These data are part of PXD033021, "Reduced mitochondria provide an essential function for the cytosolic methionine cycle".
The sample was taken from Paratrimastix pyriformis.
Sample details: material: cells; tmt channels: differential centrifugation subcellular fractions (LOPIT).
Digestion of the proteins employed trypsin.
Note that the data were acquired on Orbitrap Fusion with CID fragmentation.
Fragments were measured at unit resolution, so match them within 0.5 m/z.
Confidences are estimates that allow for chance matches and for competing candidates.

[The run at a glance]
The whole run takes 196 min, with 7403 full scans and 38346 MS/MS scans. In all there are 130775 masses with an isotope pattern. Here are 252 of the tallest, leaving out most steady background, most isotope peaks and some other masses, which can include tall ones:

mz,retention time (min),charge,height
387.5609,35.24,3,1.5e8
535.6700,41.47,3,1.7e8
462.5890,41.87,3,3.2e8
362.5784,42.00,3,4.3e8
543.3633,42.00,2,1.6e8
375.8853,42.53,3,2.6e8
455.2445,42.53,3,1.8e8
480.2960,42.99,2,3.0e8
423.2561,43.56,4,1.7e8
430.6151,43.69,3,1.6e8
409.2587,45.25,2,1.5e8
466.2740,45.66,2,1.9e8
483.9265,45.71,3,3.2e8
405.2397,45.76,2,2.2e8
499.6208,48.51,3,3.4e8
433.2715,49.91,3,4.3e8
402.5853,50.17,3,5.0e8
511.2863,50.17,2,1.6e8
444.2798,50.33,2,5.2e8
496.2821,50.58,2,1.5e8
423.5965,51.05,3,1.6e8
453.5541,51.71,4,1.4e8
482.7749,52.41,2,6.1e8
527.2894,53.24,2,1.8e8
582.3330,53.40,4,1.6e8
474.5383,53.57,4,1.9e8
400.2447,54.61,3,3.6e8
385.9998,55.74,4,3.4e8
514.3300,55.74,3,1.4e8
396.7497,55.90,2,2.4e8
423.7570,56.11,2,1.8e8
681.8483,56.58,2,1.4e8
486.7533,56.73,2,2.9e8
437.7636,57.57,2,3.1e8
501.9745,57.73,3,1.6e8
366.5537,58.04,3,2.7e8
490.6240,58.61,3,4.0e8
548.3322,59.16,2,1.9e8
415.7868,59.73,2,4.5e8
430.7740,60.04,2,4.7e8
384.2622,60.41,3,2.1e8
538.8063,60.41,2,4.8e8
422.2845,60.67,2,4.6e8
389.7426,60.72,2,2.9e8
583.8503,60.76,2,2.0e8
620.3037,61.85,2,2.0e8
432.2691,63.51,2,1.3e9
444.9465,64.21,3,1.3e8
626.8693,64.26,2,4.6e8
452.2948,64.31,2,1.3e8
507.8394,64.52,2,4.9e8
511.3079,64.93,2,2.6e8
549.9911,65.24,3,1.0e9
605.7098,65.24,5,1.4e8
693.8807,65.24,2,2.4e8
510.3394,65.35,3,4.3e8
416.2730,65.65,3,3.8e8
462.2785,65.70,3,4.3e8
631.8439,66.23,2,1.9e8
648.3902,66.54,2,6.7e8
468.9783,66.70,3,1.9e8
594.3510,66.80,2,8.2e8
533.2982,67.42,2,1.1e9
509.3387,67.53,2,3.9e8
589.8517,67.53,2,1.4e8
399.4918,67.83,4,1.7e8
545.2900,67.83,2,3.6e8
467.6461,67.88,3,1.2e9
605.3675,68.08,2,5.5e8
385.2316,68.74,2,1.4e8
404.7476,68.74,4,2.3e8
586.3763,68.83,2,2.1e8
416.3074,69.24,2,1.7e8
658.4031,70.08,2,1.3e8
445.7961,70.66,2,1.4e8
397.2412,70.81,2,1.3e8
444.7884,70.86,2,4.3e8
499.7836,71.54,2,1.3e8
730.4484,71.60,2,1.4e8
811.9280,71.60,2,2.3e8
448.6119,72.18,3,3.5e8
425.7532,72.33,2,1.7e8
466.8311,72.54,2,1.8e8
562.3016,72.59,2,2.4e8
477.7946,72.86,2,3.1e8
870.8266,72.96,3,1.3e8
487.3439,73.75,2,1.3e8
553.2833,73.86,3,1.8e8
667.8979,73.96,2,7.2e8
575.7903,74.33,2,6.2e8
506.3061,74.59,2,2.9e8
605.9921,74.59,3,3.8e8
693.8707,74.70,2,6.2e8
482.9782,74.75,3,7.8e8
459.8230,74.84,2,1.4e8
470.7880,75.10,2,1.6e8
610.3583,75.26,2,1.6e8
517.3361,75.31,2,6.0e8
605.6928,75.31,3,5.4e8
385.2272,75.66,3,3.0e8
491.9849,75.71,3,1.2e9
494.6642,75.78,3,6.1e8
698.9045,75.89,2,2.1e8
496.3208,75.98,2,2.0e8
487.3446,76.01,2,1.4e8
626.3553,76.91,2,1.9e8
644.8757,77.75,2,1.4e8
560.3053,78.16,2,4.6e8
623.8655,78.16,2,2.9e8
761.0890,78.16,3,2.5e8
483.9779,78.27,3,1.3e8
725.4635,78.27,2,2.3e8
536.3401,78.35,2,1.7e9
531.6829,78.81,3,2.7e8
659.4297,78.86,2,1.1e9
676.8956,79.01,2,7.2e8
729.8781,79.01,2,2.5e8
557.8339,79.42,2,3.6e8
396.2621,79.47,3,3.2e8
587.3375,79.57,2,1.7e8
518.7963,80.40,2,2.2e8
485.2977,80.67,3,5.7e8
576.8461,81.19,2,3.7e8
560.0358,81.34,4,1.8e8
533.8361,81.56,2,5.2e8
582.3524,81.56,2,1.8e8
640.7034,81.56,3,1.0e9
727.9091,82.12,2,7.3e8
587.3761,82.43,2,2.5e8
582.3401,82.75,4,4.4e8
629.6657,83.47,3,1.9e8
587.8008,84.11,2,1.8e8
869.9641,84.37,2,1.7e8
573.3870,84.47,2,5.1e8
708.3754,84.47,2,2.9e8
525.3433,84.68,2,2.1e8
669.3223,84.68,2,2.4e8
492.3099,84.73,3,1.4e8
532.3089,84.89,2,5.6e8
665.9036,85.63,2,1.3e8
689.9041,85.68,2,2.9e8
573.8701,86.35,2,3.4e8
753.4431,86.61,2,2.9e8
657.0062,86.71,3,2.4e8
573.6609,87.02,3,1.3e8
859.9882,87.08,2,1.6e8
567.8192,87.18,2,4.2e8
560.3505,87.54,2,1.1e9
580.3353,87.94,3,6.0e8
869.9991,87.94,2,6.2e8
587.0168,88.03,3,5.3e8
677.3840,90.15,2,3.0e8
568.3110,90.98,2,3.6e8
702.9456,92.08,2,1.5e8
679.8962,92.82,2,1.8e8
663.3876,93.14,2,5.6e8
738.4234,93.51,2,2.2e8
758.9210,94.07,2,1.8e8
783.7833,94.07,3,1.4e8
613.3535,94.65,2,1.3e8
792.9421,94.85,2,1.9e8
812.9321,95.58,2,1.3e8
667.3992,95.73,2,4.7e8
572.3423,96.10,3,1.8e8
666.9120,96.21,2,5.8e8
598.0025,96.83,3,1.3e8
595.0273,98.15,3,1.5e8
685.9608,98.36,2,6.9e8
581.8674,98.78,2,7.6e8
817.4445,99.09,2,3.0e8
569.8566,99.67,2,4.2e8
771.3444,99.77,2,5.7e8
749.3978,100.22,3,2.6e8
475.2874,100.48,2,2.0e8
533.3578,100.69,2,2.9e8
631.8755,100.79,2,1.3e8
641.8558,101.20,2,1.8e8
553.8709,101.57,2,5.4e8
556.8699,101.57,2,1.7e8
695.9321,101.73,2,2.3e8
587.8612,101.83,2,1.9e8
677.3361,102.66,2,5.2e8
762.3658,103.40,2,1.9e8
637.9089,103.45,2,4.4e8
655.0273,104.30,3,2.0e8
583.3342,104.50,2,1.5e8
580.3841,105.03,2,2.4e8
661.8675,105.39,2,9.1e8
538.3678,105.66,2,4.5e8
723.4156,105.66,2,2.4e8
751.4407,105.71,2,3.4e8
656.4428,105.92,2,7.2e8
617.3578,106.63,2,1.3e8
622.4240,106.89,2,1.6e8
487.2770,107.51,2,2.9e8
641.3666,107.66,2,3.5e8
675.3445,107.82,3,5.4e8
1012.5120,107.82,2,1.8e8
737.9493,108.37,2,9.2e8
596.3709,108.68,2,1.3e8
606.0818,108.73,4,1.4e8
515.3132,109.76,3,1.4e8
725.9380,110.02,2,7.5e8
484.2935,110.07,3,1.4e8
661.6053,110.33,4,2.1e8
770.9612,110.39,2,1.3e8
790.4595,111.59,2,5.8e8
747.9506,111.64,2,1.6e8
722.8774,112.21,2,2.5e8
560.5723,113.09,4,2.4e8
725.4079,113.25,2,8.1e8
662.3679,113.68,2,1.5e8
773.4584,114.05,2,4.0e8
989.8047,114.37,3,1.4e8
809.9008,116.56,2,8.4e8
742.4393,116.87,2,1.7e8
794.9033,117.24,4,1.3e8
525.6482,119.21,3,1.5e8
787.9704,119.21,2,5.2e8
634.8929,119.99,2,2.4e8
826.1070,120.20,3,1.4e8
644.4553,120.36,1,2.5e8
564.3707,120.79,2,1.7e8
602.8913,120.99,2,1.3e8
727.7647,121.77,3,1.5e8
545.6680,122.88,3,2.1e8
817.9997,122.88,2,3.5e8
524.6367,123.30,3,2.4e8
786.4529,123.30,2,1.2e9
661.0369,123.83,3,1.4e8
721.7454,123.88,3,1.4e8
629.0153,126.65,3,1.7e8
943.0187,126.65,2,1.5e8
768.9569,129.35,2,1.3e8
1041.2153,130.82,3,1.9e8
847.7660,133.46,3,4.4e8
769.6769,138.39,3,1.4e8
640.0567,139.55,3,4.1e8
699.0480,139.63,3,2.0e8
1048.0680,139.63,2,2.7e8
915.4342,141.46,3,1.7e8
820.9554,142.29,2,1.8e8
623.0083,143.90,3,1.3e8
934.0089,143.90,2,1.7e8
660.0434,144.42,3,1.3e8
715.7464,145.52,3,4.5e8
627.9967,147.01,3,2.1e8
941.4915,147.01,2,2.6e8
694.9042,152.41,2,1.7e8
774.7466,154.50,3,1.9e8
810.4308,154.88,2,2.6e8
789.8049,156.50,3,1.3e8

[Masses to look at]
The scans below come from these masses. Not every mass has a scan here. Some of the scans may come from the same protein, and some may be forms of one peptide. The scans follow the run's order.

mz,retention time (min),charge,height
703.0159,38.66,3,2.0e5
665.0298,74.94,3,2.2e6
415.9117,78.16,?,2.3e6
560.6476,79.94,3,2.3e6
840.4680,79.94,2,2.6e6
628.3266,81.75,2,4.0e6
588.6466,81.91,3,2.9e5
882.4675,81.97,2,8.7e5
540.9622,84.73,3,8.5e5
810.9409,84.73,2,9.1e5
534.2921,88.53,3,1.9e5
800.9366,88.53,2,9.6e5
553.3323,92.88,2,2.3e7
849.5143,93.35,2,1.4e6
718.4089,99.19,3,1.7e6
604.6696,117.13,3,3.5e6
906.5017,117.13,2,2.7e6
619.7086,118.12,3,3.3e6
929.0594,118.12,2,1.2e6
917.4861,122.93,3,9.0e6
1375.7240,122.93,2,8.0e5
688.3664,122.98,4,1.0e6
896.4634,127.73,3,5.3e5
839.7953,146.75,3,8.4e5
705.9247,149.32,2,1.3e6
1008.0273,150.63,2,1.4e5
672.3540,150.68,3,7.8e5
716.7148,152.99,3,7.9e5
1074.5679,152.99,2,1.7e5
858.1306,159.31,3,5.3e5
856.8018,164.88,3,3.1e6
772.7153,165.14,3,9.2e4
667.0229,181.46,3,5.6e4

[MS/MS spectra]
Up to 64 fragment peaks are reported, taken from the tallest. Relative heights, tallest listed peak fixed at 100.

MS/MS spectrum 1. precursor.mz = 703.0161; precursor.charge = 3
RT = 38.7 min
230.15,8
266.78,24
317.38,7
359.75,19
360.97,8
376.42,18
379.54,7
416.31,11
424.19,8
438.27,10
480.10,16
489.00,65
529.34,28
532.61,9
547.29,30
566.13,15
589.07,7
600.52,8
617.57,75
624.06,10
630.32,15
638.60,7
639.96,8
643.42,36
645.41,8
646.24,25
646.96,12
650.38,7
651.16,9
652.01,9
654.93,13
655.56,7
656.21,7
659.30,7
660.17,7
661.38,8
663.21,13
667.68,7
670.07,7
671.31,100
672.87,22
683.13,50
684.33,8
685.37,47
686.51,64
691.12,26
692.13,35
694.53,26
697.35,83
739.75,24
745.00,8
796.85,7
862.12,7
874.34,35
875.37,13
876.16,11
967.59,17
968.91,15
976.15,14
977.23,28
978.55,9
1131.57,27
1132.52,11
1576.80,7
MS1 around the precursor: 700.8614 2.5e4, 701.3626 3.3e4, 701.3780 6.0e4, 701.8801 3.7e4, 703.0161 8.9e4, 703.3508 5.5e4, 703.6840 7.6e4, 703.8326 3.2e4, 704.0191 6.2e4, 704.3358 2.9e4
Ions assigned:
266.78 y2^2+
359.75 y4^2+
376.42 y1
424.19 y5^2+
489.00 y6^2+
532.61 y2
566.13 b8^2+
617.57 y9^2+
630.32 b3
686.51 b10-18^2+
697.35 p-18^3+
739.75 y11^2+
796.85 y12^2+
874.34 b5
875.37 b5 M+1
1131.57 b8
1132.52 b8 M+1
Suggested sequence: (tmt)-ERDEDAADEEADRK(tmt), 99%

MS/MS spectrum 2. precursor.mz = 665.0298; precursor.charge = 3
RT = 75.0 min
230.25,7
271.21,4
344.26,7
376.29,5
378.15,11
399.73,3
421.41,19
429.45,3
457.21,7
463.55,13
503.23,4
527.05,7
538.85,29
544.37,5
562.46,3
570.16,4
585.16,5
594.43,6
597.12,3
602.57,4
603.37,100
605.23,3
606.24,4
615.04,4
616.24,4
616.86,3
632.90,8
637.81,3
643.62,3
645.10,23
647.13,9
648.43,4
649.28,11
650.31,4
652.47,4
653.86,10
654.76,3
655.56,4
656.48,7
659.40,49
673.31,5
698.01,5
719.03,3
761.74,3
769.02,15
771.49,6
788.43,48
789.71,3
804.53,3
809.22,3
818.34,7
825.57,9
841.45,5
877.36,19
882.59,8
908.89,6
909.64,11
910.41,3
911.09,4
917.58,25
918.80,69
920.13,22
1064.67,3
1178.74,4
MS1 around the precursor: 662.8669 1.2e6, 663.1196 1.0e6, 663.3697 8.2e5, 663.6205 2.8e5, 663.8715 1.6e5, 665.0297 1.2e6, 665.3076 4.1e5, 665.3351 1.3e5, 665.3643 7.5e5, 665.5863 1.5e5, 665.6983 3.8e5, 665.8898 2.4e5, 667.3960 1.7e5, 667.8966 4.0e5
Ions assigned:
344.26 b1
376.29 y1
457.21 b2
463.55 y2
538.85 y7^2+
562.46 y3
603.37 y8^2+
656.48 b4-17
673.31 b4
769.02 y11^2+
771.49 b5-17
788.43 b5
825.57 y12^2+
917.58 b6
1064.67 b7
1178.74 b8
Suggested sequence: (tmt)-NISEDEFNRPVSK(tmt), 99%

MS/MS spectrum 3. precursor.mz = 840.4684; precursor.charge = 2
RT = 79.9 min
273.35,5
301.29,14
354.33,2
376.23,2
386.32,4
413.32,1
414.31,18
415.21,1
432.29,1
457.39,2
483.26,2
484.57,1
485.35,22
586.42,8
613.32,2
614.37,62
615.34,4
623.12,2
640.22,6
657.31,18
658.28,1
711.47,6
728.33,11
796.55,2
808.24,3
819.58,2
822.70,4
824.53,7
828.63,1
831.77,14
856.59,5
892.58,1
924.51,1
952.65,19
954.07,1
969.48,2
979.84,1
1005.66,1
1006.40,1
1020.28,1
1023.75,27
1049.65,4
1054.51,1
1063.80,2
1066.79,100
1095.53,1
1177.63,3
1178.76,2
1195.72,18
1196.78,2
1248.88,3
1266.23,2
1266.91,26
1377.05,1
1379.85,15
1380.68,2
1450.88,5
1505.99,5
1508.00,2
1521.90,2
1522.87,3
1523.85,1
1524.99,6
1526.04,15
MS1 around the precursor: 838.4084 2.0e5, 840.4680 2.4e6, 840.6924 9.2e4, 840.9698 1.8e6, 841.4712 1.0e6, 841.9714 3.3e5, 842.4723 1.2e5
Ions assigned:
273.35 a1
301.29 b1
386.32 a2
414.31 b2
432.29 y3
457.39 a3
485.35 b3
586.42 a4
614.37 b4
615.34 b4 M+1
657.31 y5
658.28 y5 M+1
728.33 y6
796.55 a6
824.53 b6
831.77 p-18^2+
856.59 y7
952.65 b7
969.48 y8
1023.75 b8
1049.65 y9-17
1066.79 y9
1177.63 y10-18
1178.76 y10-18 M+1
1195.72 y10
1196.78 y10 M+1
1248.88 b10
1266.91 y11
1379.85 y12
1380.68 y12 M+1
1505.99 b12
Suggested sequence: (tmt)-ALAEPLQAPQQER, 99%

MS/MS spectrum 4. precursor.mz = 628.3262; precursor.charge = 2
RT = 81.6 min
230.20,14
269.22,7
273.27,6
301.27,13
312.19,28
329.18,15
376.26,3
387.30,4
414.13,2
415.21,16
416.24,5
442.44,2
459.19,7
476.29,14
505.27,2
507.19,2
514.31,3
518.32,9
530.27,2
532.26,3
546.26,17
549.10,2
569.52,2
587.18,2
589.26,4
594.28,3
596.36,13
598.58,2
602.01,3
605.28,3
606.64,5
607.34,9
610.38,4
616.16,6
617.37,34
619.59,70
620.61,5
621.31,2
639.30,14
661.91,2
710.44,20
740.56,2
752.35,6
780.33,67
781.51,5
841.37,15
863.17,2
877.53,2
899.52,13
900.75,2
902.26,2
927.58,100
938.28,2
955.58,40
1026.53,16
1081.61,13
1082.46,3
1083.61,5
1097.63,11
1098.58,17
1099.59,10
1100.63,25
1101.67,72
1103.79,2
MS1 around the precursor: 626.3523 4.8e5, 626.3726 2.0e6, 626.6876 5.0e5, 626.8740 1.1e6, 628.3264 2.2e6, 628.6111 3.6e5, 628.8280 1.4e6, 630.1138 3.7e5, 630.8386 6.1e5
Ions assigned:
273.27 a1
301.27 b1
312.19 y3-17
329.18 y3
387.30 a2
415.21 b2
416.24 b2 M+1
459.19 y4-17
476.29 y4
518.32 a3
546.26 b3
589.26 a4
617.37 b4
619.59 p-18^2+
621.31 y5-18
639.30 y5
710.44 y6
752.35 a5
780.33 b5
781.51 b5 M+1
841.37 y7
899.52 a6
927.58 b6
955.58 y8
1081.61 b8
1082.46 b8 M+1
Suggested sequence: (tmt)-ANMAYFPGR, 99%

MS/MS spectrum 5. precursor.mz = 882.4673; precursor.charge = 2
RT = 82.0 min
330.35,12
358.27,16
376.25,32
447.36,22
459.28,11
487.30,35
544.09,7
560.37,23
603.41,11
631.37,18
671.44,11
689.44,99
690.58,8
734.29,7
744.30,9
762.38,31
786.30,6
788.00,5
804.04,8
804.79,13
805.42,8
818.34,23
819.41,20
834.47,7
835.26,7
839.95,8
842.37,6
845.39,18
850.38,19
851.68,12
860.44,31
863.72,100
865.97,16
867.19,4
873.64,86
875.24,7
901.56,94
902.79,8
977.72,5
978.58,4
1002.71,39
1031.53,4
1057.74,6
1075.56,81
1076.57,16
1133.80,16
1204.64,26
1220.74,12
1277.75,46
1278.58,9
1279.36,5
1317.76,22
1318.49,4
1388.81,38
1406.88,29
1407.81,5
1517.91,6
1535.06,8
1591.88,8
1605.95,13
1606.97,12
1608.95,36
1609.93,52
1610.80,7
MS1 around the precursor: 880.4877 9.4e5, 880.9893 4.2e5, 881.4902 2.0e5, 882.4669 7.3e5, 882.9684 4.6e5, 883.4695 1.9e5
Ions assigned:
330.35 a1
358.27 b1
376.25 y1
447.36 y2
459.28 a2
487.30 b2
560.37 y3
603.41 a4
631.37 b4
671.44 y4-18
689.44 y4
690.58 y4 M+1
734.29 a5
744.30 b5-18
762.38 b5
804.79 y5
845.39 b6-18
873.64 p-18^2+
901.56 y6
1002.71 y7
1075.56 b8
1076.57 b8 M+1
1133.80 y8
1204.64 b9
1220.74 y9
1277.75 y10
1278.58 y10 M+1
1317.76 b10
1388.81 b11
1406.88 y11
1407.81 y11 M+1
Suggested sequence: (tmt)-QEGSMTPDELAK(tmt), 99%

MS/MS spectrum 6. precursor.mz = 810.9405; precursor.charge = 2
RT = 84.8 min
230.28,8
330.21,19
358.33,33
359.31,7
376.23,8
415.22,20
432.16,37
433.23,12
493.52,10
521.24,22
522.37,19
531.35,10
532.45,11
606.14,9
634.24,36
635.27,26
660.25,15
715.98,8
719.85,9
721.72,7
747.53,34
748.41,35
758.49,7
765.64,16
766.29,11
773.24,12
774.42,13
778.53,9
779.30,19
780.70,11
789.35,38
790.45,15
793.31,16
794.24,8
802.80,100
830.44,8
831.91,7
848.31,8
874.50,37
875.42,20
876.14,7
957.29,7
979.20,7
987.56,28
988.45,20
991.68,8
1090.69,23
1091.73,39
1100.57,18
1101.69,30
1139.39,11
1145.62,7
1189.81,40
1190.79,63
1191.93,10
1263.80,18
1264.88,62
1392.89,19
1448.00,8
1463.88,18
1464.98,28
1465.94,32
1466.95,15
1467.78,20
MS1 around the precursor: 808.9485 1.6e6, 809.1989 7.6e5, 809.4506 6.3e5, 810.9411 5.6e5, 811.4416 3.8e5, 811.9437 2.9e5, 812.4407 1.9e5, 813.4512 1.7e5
Ions assigned:
330.21 a1 or y5^2+
358.33 b1
359.31 b1 M+1
415.22 y3-17
432.16 y3
433.23 y3 M+1
521.24 b2
531.35 y4
634.24 b3
747.53 b4
802.80 p-17^2+
874.50 y7
875.42 y7 M+1
987.56 y8
988.45 y8 M+1
1090.69 b7
1100.57 y9
1189.81 b8
1263.80 y10
Suggested sequence: (tmt)-QYLITNQVPC(cam)R, 99%

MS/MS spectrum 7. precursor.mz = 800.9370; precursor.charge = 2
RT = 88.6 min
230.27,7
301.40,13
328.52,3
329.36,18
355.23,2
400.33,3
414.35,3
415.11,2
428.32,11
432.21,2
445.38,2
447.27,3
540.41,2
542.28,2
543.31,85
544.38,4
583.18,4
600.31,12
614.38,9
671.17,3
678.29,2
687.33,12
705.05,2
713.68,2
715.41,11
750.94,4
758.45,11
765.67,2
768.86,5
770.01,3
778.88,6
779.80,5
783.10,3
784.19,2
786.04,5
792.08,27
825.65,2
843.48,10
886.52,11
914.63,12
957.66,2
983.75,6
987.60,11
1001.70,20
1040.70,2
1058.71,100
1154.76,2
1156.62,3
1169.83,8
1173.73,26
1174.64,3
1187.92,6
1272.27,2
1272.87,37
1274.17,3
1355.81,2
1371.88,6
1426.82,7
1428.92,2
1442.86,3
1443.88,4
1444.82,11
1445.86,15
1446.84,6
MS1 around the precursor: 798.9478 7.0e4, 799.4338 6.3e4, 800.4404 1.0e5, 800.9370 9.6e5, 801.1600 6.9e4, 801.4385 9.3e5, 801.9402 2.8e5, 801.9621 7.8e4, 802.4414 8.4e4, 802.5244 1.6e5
Ions assigned:
301.40 a1
329.36 b1
400.33 a2
414.35 y3-18
428.32 b2
432.21 y3
543.31 b3
544.38 b3 M+1
600.31 y5
614.38 b4
687.33 y6
715.41 b5
758.45 y7
792.08 p-18^2+
825.65 b6-18
843.48 b6
886.52 y8
914.63 b7
983.75 b8-18
987.60 y9
1001.70 b8
1040.70 y10-18
1058.71 y10
1156.62 y11-17
1169.83 b10
1173.73 y11
1174.64 y11 M+1
1272.87 y12
1355.81 b11
1426.82 b12
Suggested sequence: (tmt)-VVDATQASPAWAR, 99%

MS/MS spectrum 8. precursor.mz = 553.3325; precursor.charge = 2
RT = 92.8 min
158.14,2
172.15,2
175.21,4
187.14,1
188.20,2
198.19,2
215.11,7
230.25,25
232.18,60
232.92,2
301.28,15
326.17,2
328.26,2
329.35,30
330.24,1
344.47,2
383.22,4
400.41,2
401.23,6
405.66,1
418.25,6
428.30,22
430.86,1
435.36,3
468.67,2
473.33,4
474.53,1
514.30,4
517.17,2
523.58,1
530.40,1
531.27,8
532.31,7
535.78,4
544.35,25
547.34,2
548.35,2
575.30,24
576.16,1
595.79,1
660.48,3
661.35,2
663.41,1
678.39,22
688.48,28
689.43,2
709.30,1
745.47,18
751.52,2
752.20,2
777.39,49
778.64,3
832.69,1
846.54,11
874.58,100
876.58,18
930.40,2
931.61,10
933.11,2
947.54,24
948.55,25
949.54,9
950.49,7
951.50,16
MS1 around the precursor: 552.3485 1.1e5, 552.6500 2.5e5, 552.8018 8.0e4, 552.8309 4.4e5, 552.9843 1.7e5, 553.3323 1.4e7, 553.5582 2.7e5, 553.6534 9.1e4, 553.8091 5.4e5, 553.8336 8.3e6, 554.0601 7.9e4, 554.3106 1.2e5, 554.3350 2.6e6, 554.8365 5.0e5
Ions assigned:
158.14 y1-17
175.21 y1
215.11 y2-17
232.18 y2
301.28 a1
329.35 b1
400.41 a2
401.23 y4-17
418.25 y4
428.30 b2
514.30 y5-17
531.27 y5
544.35 p-18^2+
547.34 a3
575.30 b3
576.16 b3 M+1
678.39 y6
688.48 b4
689.43 b4 M+1
745.47 b5
777.39 y7
846.54 a6
874.58 b6
931.61 b7
Suggested sequence: (tmt)-VVFLGEGR, 99%

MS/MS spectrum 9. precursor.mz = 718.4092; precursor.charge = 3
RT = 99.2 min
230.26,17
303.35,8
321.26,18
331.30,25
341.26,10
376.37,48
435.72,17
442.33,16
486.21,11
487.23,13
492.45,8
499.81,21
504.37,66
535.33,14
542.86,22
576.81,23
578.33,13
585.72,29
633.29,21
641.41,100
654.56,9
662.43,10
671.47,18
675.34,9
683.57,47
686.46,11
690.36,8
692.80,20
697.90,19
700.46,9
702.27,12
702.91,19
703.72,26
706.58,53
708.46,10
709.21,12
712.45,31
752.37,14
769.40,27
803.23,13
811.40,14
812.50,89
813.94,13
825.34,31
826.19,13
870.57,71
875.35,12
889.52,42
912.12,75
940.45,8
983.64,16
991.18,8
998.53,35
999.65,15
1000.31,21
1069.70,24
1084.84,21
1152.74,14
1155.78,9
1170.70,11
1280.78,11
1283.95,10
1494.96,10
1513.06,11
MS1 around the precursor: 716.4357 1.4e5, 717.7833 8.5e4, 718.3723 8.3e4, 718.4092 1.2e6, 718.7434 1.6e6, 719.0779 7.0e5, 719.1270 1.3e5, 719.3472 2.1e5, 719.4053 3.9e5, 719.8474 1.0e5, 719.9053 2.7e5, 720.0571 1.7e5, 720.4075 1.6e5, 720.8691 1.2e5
Ions assigned:
303.35 a1
321.26 y3^2+
331.30 b1
376.37 y1
492.45 y6^2+
499.81 b7^2+
504.37 y2
535.33 b8^2+
542.86 y7^2+
578.33 y8^2+
641.41 y3
662.43 y9-18^2+
671.47 y9^2+
683.57 b5
712.45 p-18^3+
769.40 y4
812.50 b6
813.94 y12^2+
825.34 b13^2+
870.57 y5
889.52 b14^2+
912.12 y14^2+
983.64 y6
998.53 b7
999.65 b7 M+1
1069.70 b8
1084.84 y7
1155.78 y8
1170.70 b9
Suggested sequence: (tmt)-TPVGVEWATLTQHQK(tmt), 99%

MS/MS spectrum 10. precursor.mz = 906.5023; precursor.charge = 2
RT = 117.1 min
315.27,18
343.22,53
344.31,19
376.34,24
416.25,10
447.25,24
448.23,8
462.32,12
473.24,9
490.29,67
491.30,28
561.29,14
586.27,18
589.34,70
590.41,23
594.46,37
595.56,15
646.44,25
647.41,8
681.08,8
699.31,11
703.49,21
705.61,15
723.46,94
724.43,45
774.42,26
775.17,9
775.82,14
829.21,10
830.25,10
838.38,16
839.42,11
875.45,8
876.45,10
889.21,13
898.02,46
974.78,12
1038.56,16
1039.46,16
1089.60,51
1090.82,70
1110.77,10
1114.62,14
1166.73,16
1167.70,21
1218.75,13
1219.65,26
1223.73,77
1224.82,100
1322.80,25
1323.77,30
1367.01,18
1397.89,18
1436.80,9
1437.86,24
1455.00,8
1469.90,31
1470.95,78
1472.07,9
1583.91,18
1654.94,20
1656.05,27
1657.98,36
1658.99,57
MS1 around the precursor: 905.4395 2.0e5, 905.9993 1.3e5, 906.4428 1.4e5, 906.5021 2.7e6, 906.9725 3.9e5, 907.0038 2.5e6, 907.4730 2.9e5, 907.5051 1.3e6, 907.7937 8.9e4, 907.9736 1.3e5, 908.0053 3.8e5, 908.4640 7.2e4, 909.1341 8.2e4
Ions assigned:
315.27 a1
343.22 b1
376.34 y1
447.25 y2
448.23 y2 M+1
462.32 a2
490.29 b2
491.30 b2 M+1
561.29 a3
589.34 b3
590.41 b3 M+1
594.46 y3
595.56 y3 M+1
646.44 b4
647.41 b4 M+1
703.49 b5
723.46 y4
724.43 y4 M+1
774.42 b6
838.38 y5
839.42 y5 M+1
974.78 b8
1038.56 y7
1089.60 b9
1166.73 y9
1218.75 b10
1223.73 y10
1322.80 y11
1436.80 b12
1469.90 y12
Suggested sequence: (tmt)-IFVGGAEADEFAK(tmt), 99%

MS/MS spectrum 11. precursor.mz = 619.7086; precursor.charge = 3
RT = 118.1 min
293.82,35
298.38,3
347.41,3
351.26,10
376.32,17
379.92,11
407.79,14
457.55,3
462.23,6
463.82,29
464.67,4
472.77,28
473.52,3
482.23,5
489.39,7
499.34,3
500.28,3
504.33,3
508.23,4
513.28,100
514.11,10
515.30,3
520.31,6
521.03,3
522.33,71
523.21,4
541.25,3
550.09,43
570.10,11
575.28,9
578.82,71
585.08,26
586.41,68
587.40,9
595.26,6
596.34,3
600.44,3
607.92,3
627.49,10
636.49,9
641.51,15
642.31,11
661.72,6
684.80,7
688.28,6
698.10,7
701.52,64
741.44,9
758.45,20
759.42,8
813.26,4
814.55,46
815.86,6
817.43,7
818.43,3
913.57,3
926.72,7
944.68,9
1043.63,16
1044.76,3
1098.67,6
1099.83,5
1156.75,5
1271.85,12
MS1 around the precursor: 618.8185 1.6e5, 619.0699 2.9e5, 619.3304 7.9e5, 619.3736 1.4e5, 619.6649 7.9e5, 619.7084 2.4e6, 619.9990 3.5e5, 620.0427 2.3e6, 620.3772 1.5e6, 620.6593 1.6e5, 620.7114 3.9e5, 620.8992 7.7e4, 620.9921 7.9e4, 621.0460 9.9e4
Ions assigned:
293.82 y3^2+
351.26 y4^2+
376.32 y1
407.79 y5^2+
457.55 y6^2+
463.82 b7-18^2+
472.77 b7^2+
489.39 y2
513.28 b8-18^2+
522.33 b8^2+
570.10 b9-18^2+
578.82 b9^2+
586.41 y3
587.40 y3 M+1
627.49 b10-18^2+
636.49 b10^2+
701.52 y4
741.44 b12^2+
814.55 y5
913.57 y6
944.68 b7
1043.63 b8
1044.76 b8 M+1
1156.75 b9
1271.85 b10
Suggested sequence: (tmt)-VELASNTVIDPIK(tmt), 99%

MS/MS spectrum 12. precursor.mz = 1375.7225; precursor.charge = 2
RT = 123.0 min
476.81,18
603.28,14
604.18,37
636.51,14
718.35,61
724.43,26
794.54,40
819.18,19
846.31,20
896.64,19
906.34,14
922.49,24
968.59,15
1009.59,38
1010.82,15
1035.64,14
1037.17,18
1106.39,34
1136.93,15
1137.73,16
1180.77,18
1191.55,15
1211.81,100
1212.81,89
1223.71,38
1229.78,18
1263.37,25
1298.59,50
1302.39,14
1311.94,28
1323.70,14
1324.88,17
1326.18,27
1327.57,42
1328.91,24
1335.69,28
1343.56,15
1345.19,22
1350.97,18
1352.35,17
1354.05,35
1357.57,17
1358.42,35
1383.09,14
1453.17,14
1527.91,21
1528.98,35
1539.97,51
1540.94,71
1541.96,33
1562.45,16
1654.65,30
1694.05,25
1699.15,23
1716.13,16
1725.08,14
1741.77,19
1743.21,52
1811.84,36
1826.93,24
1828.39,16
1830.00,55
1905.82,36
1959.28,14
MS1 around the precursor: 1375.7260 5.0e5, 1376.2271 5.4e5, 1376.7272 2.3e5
Ions assigned:
604.18 b3
636.51 y3
718.35 b4
794.54 y5
819.18 y13-18^2+
846.31 b5
922.49 y6
1009.59 b6
1035.64 y7
1136.93 y8
1211.81 b8
1212.81 b8 M+1
1223.71 y9
1298.59 b9
1324.88 y10
1527.91 b11
1539.97 y12
1654.65 y13
1741.77 y14
1811.84 b14-17
Suggested sequence: (tmt)-FVQNQYSDSQTSTIQASFLK(tmt), 99%

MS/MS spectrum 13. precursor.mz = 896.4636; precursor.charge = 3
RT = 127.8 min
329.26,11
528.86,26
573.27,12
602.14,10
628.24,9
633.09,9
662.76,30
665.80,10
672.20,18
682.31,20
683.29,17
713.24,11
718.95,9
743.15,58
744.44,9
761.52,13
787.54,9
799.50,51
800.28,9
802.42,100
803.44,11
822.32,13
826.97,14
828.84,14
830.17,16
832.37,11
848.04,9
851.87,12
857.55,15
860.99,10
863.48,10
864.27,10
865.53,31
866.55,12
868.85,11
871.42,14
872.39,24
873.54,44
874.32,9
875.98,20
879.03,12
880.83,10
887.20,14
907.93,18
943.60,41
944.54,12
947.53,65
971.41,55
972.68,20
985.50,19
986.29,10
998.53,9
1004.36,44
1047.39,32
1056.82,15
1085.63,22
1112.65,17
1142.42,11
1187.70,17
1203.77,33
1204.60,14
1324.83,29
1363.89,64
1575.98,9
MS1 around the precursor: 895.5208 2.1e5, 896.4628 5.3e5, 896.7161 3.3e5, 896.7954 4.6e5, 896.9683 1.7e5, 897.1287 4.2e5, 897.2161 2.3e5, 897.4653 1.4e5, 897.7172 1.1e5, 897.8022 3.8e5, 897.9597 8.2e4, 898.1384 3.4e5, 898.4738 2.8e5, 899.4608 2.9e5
Ions assigned:
743.15 y15^2+
744.44 b6
802.42 y8
803.44 y8 M+1
851.87 y17^2+
857.55 b7
863.48 b15-18^2+
872.39 b15^2+
873.54 y9
907.93 b16^2+
943.60 b17^2+
972.68 y19^2+
985.50 b8
998.53 y11-17
1056.82 b9
1112.65 y12
1203.77 b10
1204.60 b10 M+1
1324.83 y14
1363.89 b11
1575.98 b13
Suggested sequence: (tmt)-ALSDGALQAFC(cam)PDPAAAPGTTGLTR, 90%

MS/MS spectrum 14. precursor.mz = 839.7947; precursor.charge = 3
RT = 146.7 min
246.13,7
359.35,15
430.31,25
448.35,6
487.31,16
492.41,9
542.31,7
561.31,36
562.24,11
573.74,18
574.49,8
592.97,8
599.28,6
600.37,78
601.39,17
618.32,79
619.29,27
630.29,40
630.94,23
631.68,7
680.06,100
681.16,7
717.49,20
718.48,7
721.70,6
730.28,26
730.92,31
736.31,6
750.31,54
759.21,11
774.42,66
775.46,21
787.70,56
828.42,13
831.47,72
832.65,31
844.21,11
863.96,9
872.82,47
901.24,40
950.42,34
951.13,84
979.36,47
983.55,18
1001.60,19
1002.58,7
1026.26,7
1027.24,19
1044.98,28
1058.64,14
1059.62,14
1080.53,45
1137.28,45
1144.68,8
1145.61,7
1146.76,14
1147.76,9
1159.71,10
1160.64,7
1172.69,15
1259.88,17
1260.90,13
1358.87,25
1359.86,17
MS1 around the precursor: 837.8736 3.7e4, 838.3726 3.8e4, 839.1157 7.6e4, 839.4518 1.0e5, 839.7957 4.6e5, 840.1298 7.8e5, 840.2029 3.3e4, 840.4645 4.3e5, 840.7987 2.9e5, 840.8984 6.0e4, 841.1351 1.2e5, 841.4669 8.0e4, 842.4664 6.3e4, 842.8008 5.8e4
Ions assigned: nothing assigned
Suggested sequence: no reliable match

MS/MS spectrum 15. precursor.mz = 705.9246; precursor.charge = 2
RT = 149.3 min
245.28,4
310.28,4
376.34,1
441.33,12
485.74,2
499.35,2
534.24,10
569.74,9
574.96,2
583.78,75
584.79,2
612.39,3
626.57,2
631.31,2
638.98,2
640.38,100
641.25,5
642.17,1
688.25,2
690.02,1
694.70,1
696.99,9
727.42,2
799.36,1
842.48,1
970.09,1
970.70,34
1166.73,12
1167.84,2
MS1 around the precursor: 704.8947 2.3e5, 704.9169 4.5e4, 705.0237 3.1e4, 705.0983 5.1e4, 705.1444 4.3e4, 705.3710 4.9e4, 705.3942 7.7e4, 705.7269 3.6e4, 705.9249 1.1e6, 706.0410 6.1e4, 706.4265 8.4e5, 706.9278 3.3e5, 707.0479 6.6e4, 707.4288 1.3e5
Ions assigned:
245.28 y2
441.33 y4
612.39 b4
696.99 p-18^2+
727.42 b5
842.48 b6
970.70 b7
1166.73 b9
1167.84 b9 M+1
Suggested sequence: (tmt)-AVVIDDQPVLL, 99%

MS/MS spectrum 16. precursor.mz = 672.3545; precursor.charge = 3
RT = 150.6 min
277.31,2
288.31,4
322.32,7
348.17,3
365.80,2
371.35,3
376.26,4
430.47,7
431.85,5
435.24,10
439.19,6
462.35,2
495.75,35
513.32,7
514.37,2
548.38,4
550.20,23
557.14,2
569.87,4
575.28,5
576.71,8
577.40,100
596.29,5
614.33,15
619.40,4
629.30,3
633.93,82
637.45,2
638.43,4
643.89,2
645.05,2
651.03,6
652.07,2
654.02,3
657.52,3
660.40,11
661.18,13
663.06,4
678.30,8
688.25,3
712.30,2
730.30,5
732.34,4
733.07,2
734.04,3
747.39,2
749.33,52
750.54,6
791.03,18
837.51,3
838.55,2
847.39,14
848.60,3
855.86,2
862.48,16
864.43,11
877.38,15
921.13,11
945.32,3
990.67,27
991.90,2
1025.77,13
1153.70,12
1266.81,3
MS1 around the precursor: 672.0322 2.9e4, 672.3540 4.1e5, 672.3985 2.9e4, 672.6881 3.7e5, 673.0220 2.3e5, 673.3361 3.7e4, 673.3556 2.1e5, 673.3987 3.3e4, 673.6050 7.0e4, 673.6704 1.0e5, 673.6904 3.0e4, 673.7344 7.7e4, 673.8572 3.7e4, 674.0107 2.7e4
Ions assigned:
288.31 y2
431.85 y7^2+
435.24 y3
495.75 b7^2+
513.32 y8^2+
550.20 y4
569.87 y9^2+
577.40 b8^2+
629.30 b4
633.93 b9^2+
660.40 y5-18 or b10-18^2+
661.18 y5-17 or b10-17^2+
678.30 y5
712.30 b5-18
730.30 b5
732.34 y6-17
749.33 y6
791.03 b12^2+
862.48 y7
864.43 b13^2+
877.38 b6
921.13 b14^2+
990.67 b7
1153.70 b8
1266.81 b9
Suggested sequence: (tmt)-NVADTFLYLAQDM(ox)LR, 99%

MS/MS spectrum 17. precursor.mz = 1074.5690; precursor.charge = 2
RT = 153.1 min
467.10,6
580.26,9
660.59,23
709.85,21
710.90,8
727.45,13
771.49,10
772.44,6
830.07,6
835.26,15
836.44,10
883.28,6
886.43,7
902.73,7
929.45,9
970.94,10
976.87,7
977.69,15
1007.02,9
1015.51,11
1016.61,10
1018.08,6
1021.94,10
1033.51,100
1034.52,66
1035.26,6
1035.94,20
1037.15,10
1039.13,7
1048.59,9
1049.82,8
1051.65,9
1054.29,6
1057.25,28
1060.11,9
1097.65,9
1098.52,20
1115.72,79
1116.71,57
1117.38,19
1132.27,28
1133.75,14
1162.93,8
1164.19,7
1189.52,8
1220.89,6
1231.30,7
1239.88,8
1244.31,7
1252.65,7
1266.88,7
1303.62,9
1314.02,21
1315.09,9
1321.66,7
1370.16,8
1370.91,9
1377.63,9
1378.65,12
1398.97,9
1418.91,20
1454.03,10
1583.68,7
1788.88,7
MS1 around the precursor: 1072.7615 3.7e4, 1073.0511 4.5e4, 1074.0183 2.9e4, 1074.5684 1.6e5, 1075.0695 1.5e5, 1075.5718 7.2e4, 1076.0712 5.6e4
Ions assigned:
771.49 b5
772.44 b5 M+1
835.26 y8
836.44 y8 M+1
929.45 b7
1015.51 y10-18
1033.51 y10
1034.52 y10 M+1
1097.65 b9-18
1115.72 b9
1116.71 b9 M+1
1314.02 b11
1315.09 b11 M+1
1377.63 y14
Suggested sequence: (tmt)-IPAFLGTSVPTPTATETSE, 90%

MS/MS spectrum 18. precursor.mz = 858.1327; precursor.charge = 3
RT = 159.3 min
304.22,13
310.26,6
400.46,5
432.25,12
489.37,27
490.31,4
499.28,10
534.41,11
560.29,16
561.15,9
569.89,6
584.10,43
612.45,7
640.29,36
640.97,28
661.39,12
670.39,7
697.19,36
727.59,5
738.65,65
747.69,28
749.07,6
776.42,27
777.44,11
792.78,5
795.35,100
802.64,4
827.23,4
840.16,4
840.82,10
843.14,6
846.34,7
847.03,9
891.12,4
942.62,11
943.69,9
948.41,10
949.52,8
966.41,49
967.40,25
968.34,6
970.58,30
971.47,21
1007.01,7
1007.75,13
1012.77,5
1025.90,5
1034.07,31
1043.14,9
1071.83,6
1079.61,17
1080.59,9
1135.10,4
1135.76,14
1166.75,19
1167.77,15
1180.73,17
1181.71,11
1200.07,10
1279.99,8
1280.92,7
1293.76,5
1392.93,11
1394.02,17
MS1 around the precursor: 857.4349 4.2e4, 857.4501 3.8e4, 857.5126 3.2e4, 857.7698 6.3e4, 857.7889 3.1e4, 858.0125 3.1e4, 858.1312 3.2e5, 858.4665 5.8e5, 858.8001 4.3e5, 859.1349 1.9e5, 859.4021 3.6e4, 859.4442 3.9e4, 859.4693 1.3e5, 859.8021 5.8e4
Relative to scan 15, the neutral mass is about 1161.54 Da heavier. Recurring here: scan 15's b4, b5, b7 and b9.
Ions assigned:
304.22 y2
400.46 b2
432.25 y3
489.37 y4
490.31 y4 M+1
499.28 b3
534.41 b8^2+
560.29 y5
584.10 b9^2+
612.45 b4
640.29 b10^2+
661.39 y6
697.19 b11^2+
727.59 b5
738.65 b12-18^2+
747.69 b12^2+
776.42 y7
777.44 y7 M+1
795.35 b13-18^2+
942.62 a7
966.41 y8
967.40 y8 M+1
970.58 b7
971.47 b7 M+1
1079.61 y9
1080.59 y9 M+1
1135.10 b19^2+
1166.75 b9
1167.77 b9 M+1
1180.73 y10
1181.71 y10 M+1
1200.07 b20^2+
1293.76 y11
1392.93 b11
Suggested sequence: (tmt)-AVVIDDQPVLLTLW(kyn)DTAGQER, 90%

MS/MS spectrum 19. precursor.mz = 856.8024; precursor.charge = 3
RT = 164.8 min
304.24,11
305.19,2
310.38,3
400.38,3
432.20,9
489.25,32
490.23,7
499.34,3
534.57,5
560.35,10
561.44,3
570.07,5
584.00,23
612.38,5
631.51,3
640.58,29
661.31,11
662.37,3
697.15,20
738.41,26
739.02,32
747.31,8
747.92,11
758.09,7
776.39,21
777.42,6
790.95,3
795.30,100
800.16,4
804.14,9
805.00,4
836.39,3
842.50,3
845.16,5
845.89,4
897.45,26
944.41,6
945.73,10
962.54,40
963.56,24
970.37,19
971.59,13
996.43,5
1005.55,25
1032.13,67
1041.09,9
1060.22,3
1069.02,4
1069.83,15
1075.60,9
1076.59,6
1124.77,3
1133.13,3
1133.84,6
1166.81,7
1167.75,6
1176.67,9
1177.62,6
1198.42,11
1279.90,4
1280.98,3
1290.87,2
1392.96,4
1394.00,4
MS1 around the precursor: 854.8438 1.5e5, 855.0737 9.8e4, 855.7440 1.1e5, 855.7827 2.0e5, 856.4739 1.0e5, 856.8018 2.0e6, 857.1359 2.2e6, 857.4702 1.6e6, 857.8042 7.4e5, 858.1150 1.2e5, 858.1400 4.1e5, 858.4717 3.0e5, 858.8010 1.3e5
Relative to scan 18, this peptide measures about 3.99 Da lighter. Shared peaks include that scan's b11^2+, b12^2+, y2, y3, y4, y5, y6 and y7. Moved by the same mass, divided by the ion's charge: scan 18's b19^2+ to 1133.13, y8 to 962.54, y9 to 1075.60, y10 to 1176.67.
Ions assigned:
304.24 y2
400.38 b2
432.20 y3
489.25 y4
490.23 y4 M+1
499.34 b3
560.35 y5
561.44 y5 M+1
584.00 b9^2+
612.38 b4
631.51 b10-18^2+
640.58 b10^2+
661.31 y6
662.37 y6 M+1
697.15 b11^2+
738.41 b12-18^2+
747.92 b12^2+
776.39 y7
777.42 y7 M+1
790.95 y14-18^2+
795.30 b13-18^2+
800.16 y14^2+
804.14 b13^2+
842.50 b6
897.45 b14^2+
944.41 y8-18
945.73 b15-18^2+
962.54 y8
963.56 y8 M+1
1005.55 b16^2+
1060.22 b18-18^2+
1075.60 y9
1076.59 y9 M+1
1133.13 b19^2+
1166.81 b9
1167.75 b9 M+1
1176.67 y10
1177.62 y10 M+1
1279.90 b10
1280.98 b10 M+1
1392.96 b11
1394.00 b11 M+1
Suggested sequence: (tmt)-AVVIDDQPVLLTLWDTAGQER, 99%

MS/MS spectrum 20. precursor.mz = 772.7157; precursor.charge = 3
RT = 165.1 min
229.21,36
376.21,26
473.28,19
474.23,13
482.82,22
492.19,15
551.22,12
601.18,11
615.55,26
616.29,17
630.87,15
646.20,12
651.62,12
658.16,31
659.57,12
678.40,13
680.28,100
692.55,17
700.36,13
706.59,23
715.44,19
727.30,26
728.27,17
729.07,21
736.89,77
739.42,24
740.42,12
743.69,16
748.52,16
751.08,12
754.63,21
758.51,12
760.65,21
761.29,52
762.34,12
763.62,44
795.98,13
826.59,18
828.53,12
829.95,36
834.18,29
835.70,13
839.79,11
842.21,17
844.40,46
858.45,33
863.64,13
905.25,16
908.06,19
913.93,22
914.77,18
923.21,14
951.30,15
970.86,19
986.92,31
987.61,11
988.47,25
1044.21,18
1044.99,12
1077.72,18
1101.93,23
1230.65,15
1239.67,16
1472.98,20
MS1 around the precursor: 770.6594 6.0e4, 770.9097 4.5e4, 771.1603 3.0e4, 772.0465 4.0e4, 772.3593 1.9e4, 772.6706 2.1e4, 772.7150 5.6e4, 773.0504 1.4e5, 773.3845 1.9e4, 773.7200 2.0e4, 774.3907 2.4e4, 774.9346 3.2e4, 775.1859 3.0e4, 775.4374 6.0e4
Ions assigned:
229.21 y2
601.18 y6
658.16 y7
659.57 b4
680.28 b10^2+
736.89 b11^2+
829.95 b13^2+
844.40 y9
858.45 b14^2+
923.21 b15^2+
986.92 b17^2+
988.47 b7
1230.65 b9
1472.98 b11
Suggested sequence: (tmt)-QTEASELLEELGEGEGADPL, 90%

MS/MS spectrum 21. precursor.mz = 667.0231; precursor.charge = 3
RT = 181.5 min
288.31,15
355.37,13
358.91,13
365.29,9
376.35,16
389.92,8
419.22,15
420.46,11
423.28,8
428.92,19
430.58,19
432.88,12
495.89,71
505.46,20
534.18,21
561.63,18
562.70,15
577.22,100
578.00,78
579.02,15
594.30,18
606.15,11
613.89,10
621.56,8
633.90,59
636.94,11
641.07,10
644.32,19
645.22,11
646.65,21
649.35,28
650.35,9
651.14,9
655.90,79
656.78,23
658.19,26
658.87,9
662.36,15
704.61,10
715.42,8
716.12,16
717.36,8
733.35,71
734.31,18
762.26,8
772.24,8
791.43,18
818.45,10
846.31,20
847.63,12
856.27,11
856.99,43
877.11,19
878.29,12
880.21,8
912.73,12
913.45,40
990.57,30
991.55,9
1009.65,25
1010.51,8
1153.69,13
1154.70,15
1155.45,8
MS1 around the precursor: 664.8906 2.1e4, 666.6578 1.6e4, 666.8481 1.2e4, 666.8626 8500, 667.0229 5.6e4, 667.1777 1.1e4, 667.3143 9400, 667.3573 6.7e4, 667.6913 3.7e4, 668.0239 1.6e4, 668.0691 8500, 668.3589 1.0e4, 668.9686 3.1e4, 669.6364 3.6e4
Compared with scan 16, this peptide measures about 15.99 Da lighter. Shared peaks include scan 16's b7, b7^2+, b8, b8^2+, b9^2+ and y2. Moved by the same mass, divided by the ion's charge: that scan's b14^2+ to 913.45, y3 to 419.22, y4 to 534.18, y5 to 662.36, y6 to 733.35.
Ions assigned:
288.31 y2
419.22 y3
495.89 b7^2+
505.46 y8^2+
534.18 y4
561.63 y9^2+
577.22 b8^2+
633.90 b9^2+
644.32 y5-18
662.36 y5
715.42 y6-18
733.35 y6
734.31 y6 M+1
846.31 y7
913.45 b14^2+
990.57 b7
991.55 b7 M+1
1009.65 y8
1010.51 y8 M+1
1153.69 b8
Suggested sequence: (tmt)-NVADTFLYLAQDMLR, 99%

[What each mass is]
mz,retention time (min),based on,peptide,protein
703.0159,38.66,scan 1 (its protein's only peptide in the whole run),(tmt)-ERDEDAADEEADRK(tmt),RRP15-like protein (A0ABQ8UQ78) (rests on one peptide)
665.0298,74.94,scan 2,(tmt)-NISEDEFNRPVSK(tmt),KATNA1
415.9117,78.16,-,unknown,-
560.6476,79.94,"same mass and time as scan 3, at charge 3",(tmt)-ALAEPLQAPQQER,Small-subunit processome (A0ABQ8UCZ9)
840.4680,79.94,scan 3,(tmt)-ALAEPLQAPQQER,Small-subunit processome (A0ABQ8UCZ9)
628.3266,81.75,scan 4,(tmt)-ANMAYFPGR,Small-subunit processome (A0ABQ8UCZ9)
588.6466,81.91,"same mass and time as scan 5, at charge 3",(tmt)-QEGSMTPDELAK(tmt),Small-subunit processome (A0ABQ8UCZ9)
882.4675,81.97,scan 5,(tmt)-QEGSMTPDELAK(tmt),Small-subunit processome (A0ABQ8UCZ9)
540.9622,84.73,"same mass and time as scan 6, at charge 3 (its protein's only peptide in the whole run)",(tmt)-QYLITNQVPC(cam)R,Autophagy-related protein 3 (A0ABQ8UB48) (rests on one peptide)
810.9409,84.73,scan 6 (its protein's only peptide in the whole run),(tmt)-QYLITNQVPC(cam)R,Autophagy-related protein 3 (A0ABQ8UB48) (rests on one peptide)
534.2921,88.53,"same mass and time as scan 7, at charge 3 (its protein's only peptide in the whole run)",(tmt)-VVDATQASPAWAR,Leucine Rich Repeat family protein (A0ABQ8URA6) (rests on one peptide)
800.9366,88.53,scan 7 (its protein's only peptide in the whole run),(tmt)-VVDATQASPAWAR,Leucine Rich Repeat family protein (A0ABQ8URA6) (rests on one peptide)
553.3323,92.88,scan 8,(tmt)-VVFLGEGR,Ras-related protein Rab-21 (A0ABQ8UM07)
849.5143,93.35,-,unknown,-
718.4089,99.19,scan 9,(tmt)-TPVGVEWATLTQHQK(tmt),Small-subunit processome (A0ABQ8UCZ9)
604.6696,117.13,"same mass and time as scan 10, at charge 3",(tmt)-IFVGGAEADEFAK(tmt),Small-subunit processome (A0ABQ8UCZ9)
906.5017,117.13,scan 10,(tmt)-IFVGGAEADEFAK(tmt),Small-subunit processome (A0ABQ8UCZ9)
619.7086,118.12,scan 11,(tmt)-VELASNTVIDPIK(tmt),Small-subunit processome (A0ABQ8UCZ9)
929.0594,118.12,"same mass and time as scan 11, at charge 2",(tmt)-VELASNTVIDPIK(tmt),Small-subunit processome (A0ABQ8UCZ9)
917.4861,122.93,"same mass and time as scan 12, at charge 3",(tmt)-FVQNQYSDSQTSTIQASFLK(tmt),Ras-related protein Rab-21 (A0ABQ8UM07)
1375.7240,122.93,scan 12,(tmt)-FVQNQYSDSQTSTIQASFLK(tmt),Ras-related protein Rab-21 (A0ABQ8UM07)
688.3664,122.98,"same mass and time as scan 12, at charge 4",(tmt)-FVQNQYSDSQTSTIQASFLK(tmt),Ras-related protein Rab-21 (A0ABQ8UM07)
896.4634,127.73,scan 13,(tmt)-ALSDGALQAFC(cam)PDPAAAPGTTGLTR,F-box domain-containing protein (A0ABQ8ULW7)
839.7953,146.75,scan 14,unknown,-
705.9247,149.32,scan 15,(tmt)-AVVIDDQPVLL,Ras-related protein Rab-21 (A0ABQ8UM07)
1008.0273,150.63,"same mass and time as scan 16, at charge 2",(tmt)-NVADTFLYLAQDM(ox)LR,Ras-related protein Rab-21 (A0ABQ8UM07)
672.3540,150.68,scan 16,(tmt)-NVADTFLYLAQDM(ox)LR,Ras-related protein Rab-21 (A0ABQ8UM07)
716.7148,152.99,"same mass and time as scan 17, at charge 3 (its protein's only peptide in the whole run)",(tmt)-IPAFLGTSVPTPTATETSE,COMM domain-containing protein (A0ABQ8ULJ7) (rests on one peptide)
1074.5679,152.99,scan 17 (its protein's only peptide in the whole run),(tmt)-IPAFLGTSVPTPTATETSE,COMM domain-containing protein (A0ABQ8ULJ7) (rests on one peptide)
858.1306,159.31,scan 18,(tmt)-AVVIDDQPVLLTLW(kyn)DTAGQER,Ras-related protein Rab-21 (A0ABQ8UM07)
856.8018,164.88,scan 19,(tmt)-AVVIDDQPVLLTLWDTAGQER,Ras-related protein Rab-21 (A0ABQ8UM07)
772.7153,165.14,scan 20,(tmt)-QTEASELLEELGEGEGADPL,Small-subunit processome (A0ABQ8UCZ9)
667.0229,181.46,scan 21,(tmt)-NVADTFLYLAQDMLR,Ras-related protein Rab-21 (A0ABQ8UM07)

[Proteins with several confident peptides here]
- Scans 3, 4, 5, 9, 10, 11 and 20: 7 peptides of Small-subunit processome (PAPYR_8964, A0ABQ8UCZ9). These scans cover residues 34-46, 185-196, 321-340, 528-540, 661-675, 681-693 and 702-710 of its 742 residues.
- Scans 8, 12, 15, 16, 18, 19 and 21: 5 peptides of Ras-related protein Rab-21 (PAPYR_3603, A0ABQ8UM07). These scans cover residues 6-13, 23-42, 44-64 and 152-166 of its 200 residues.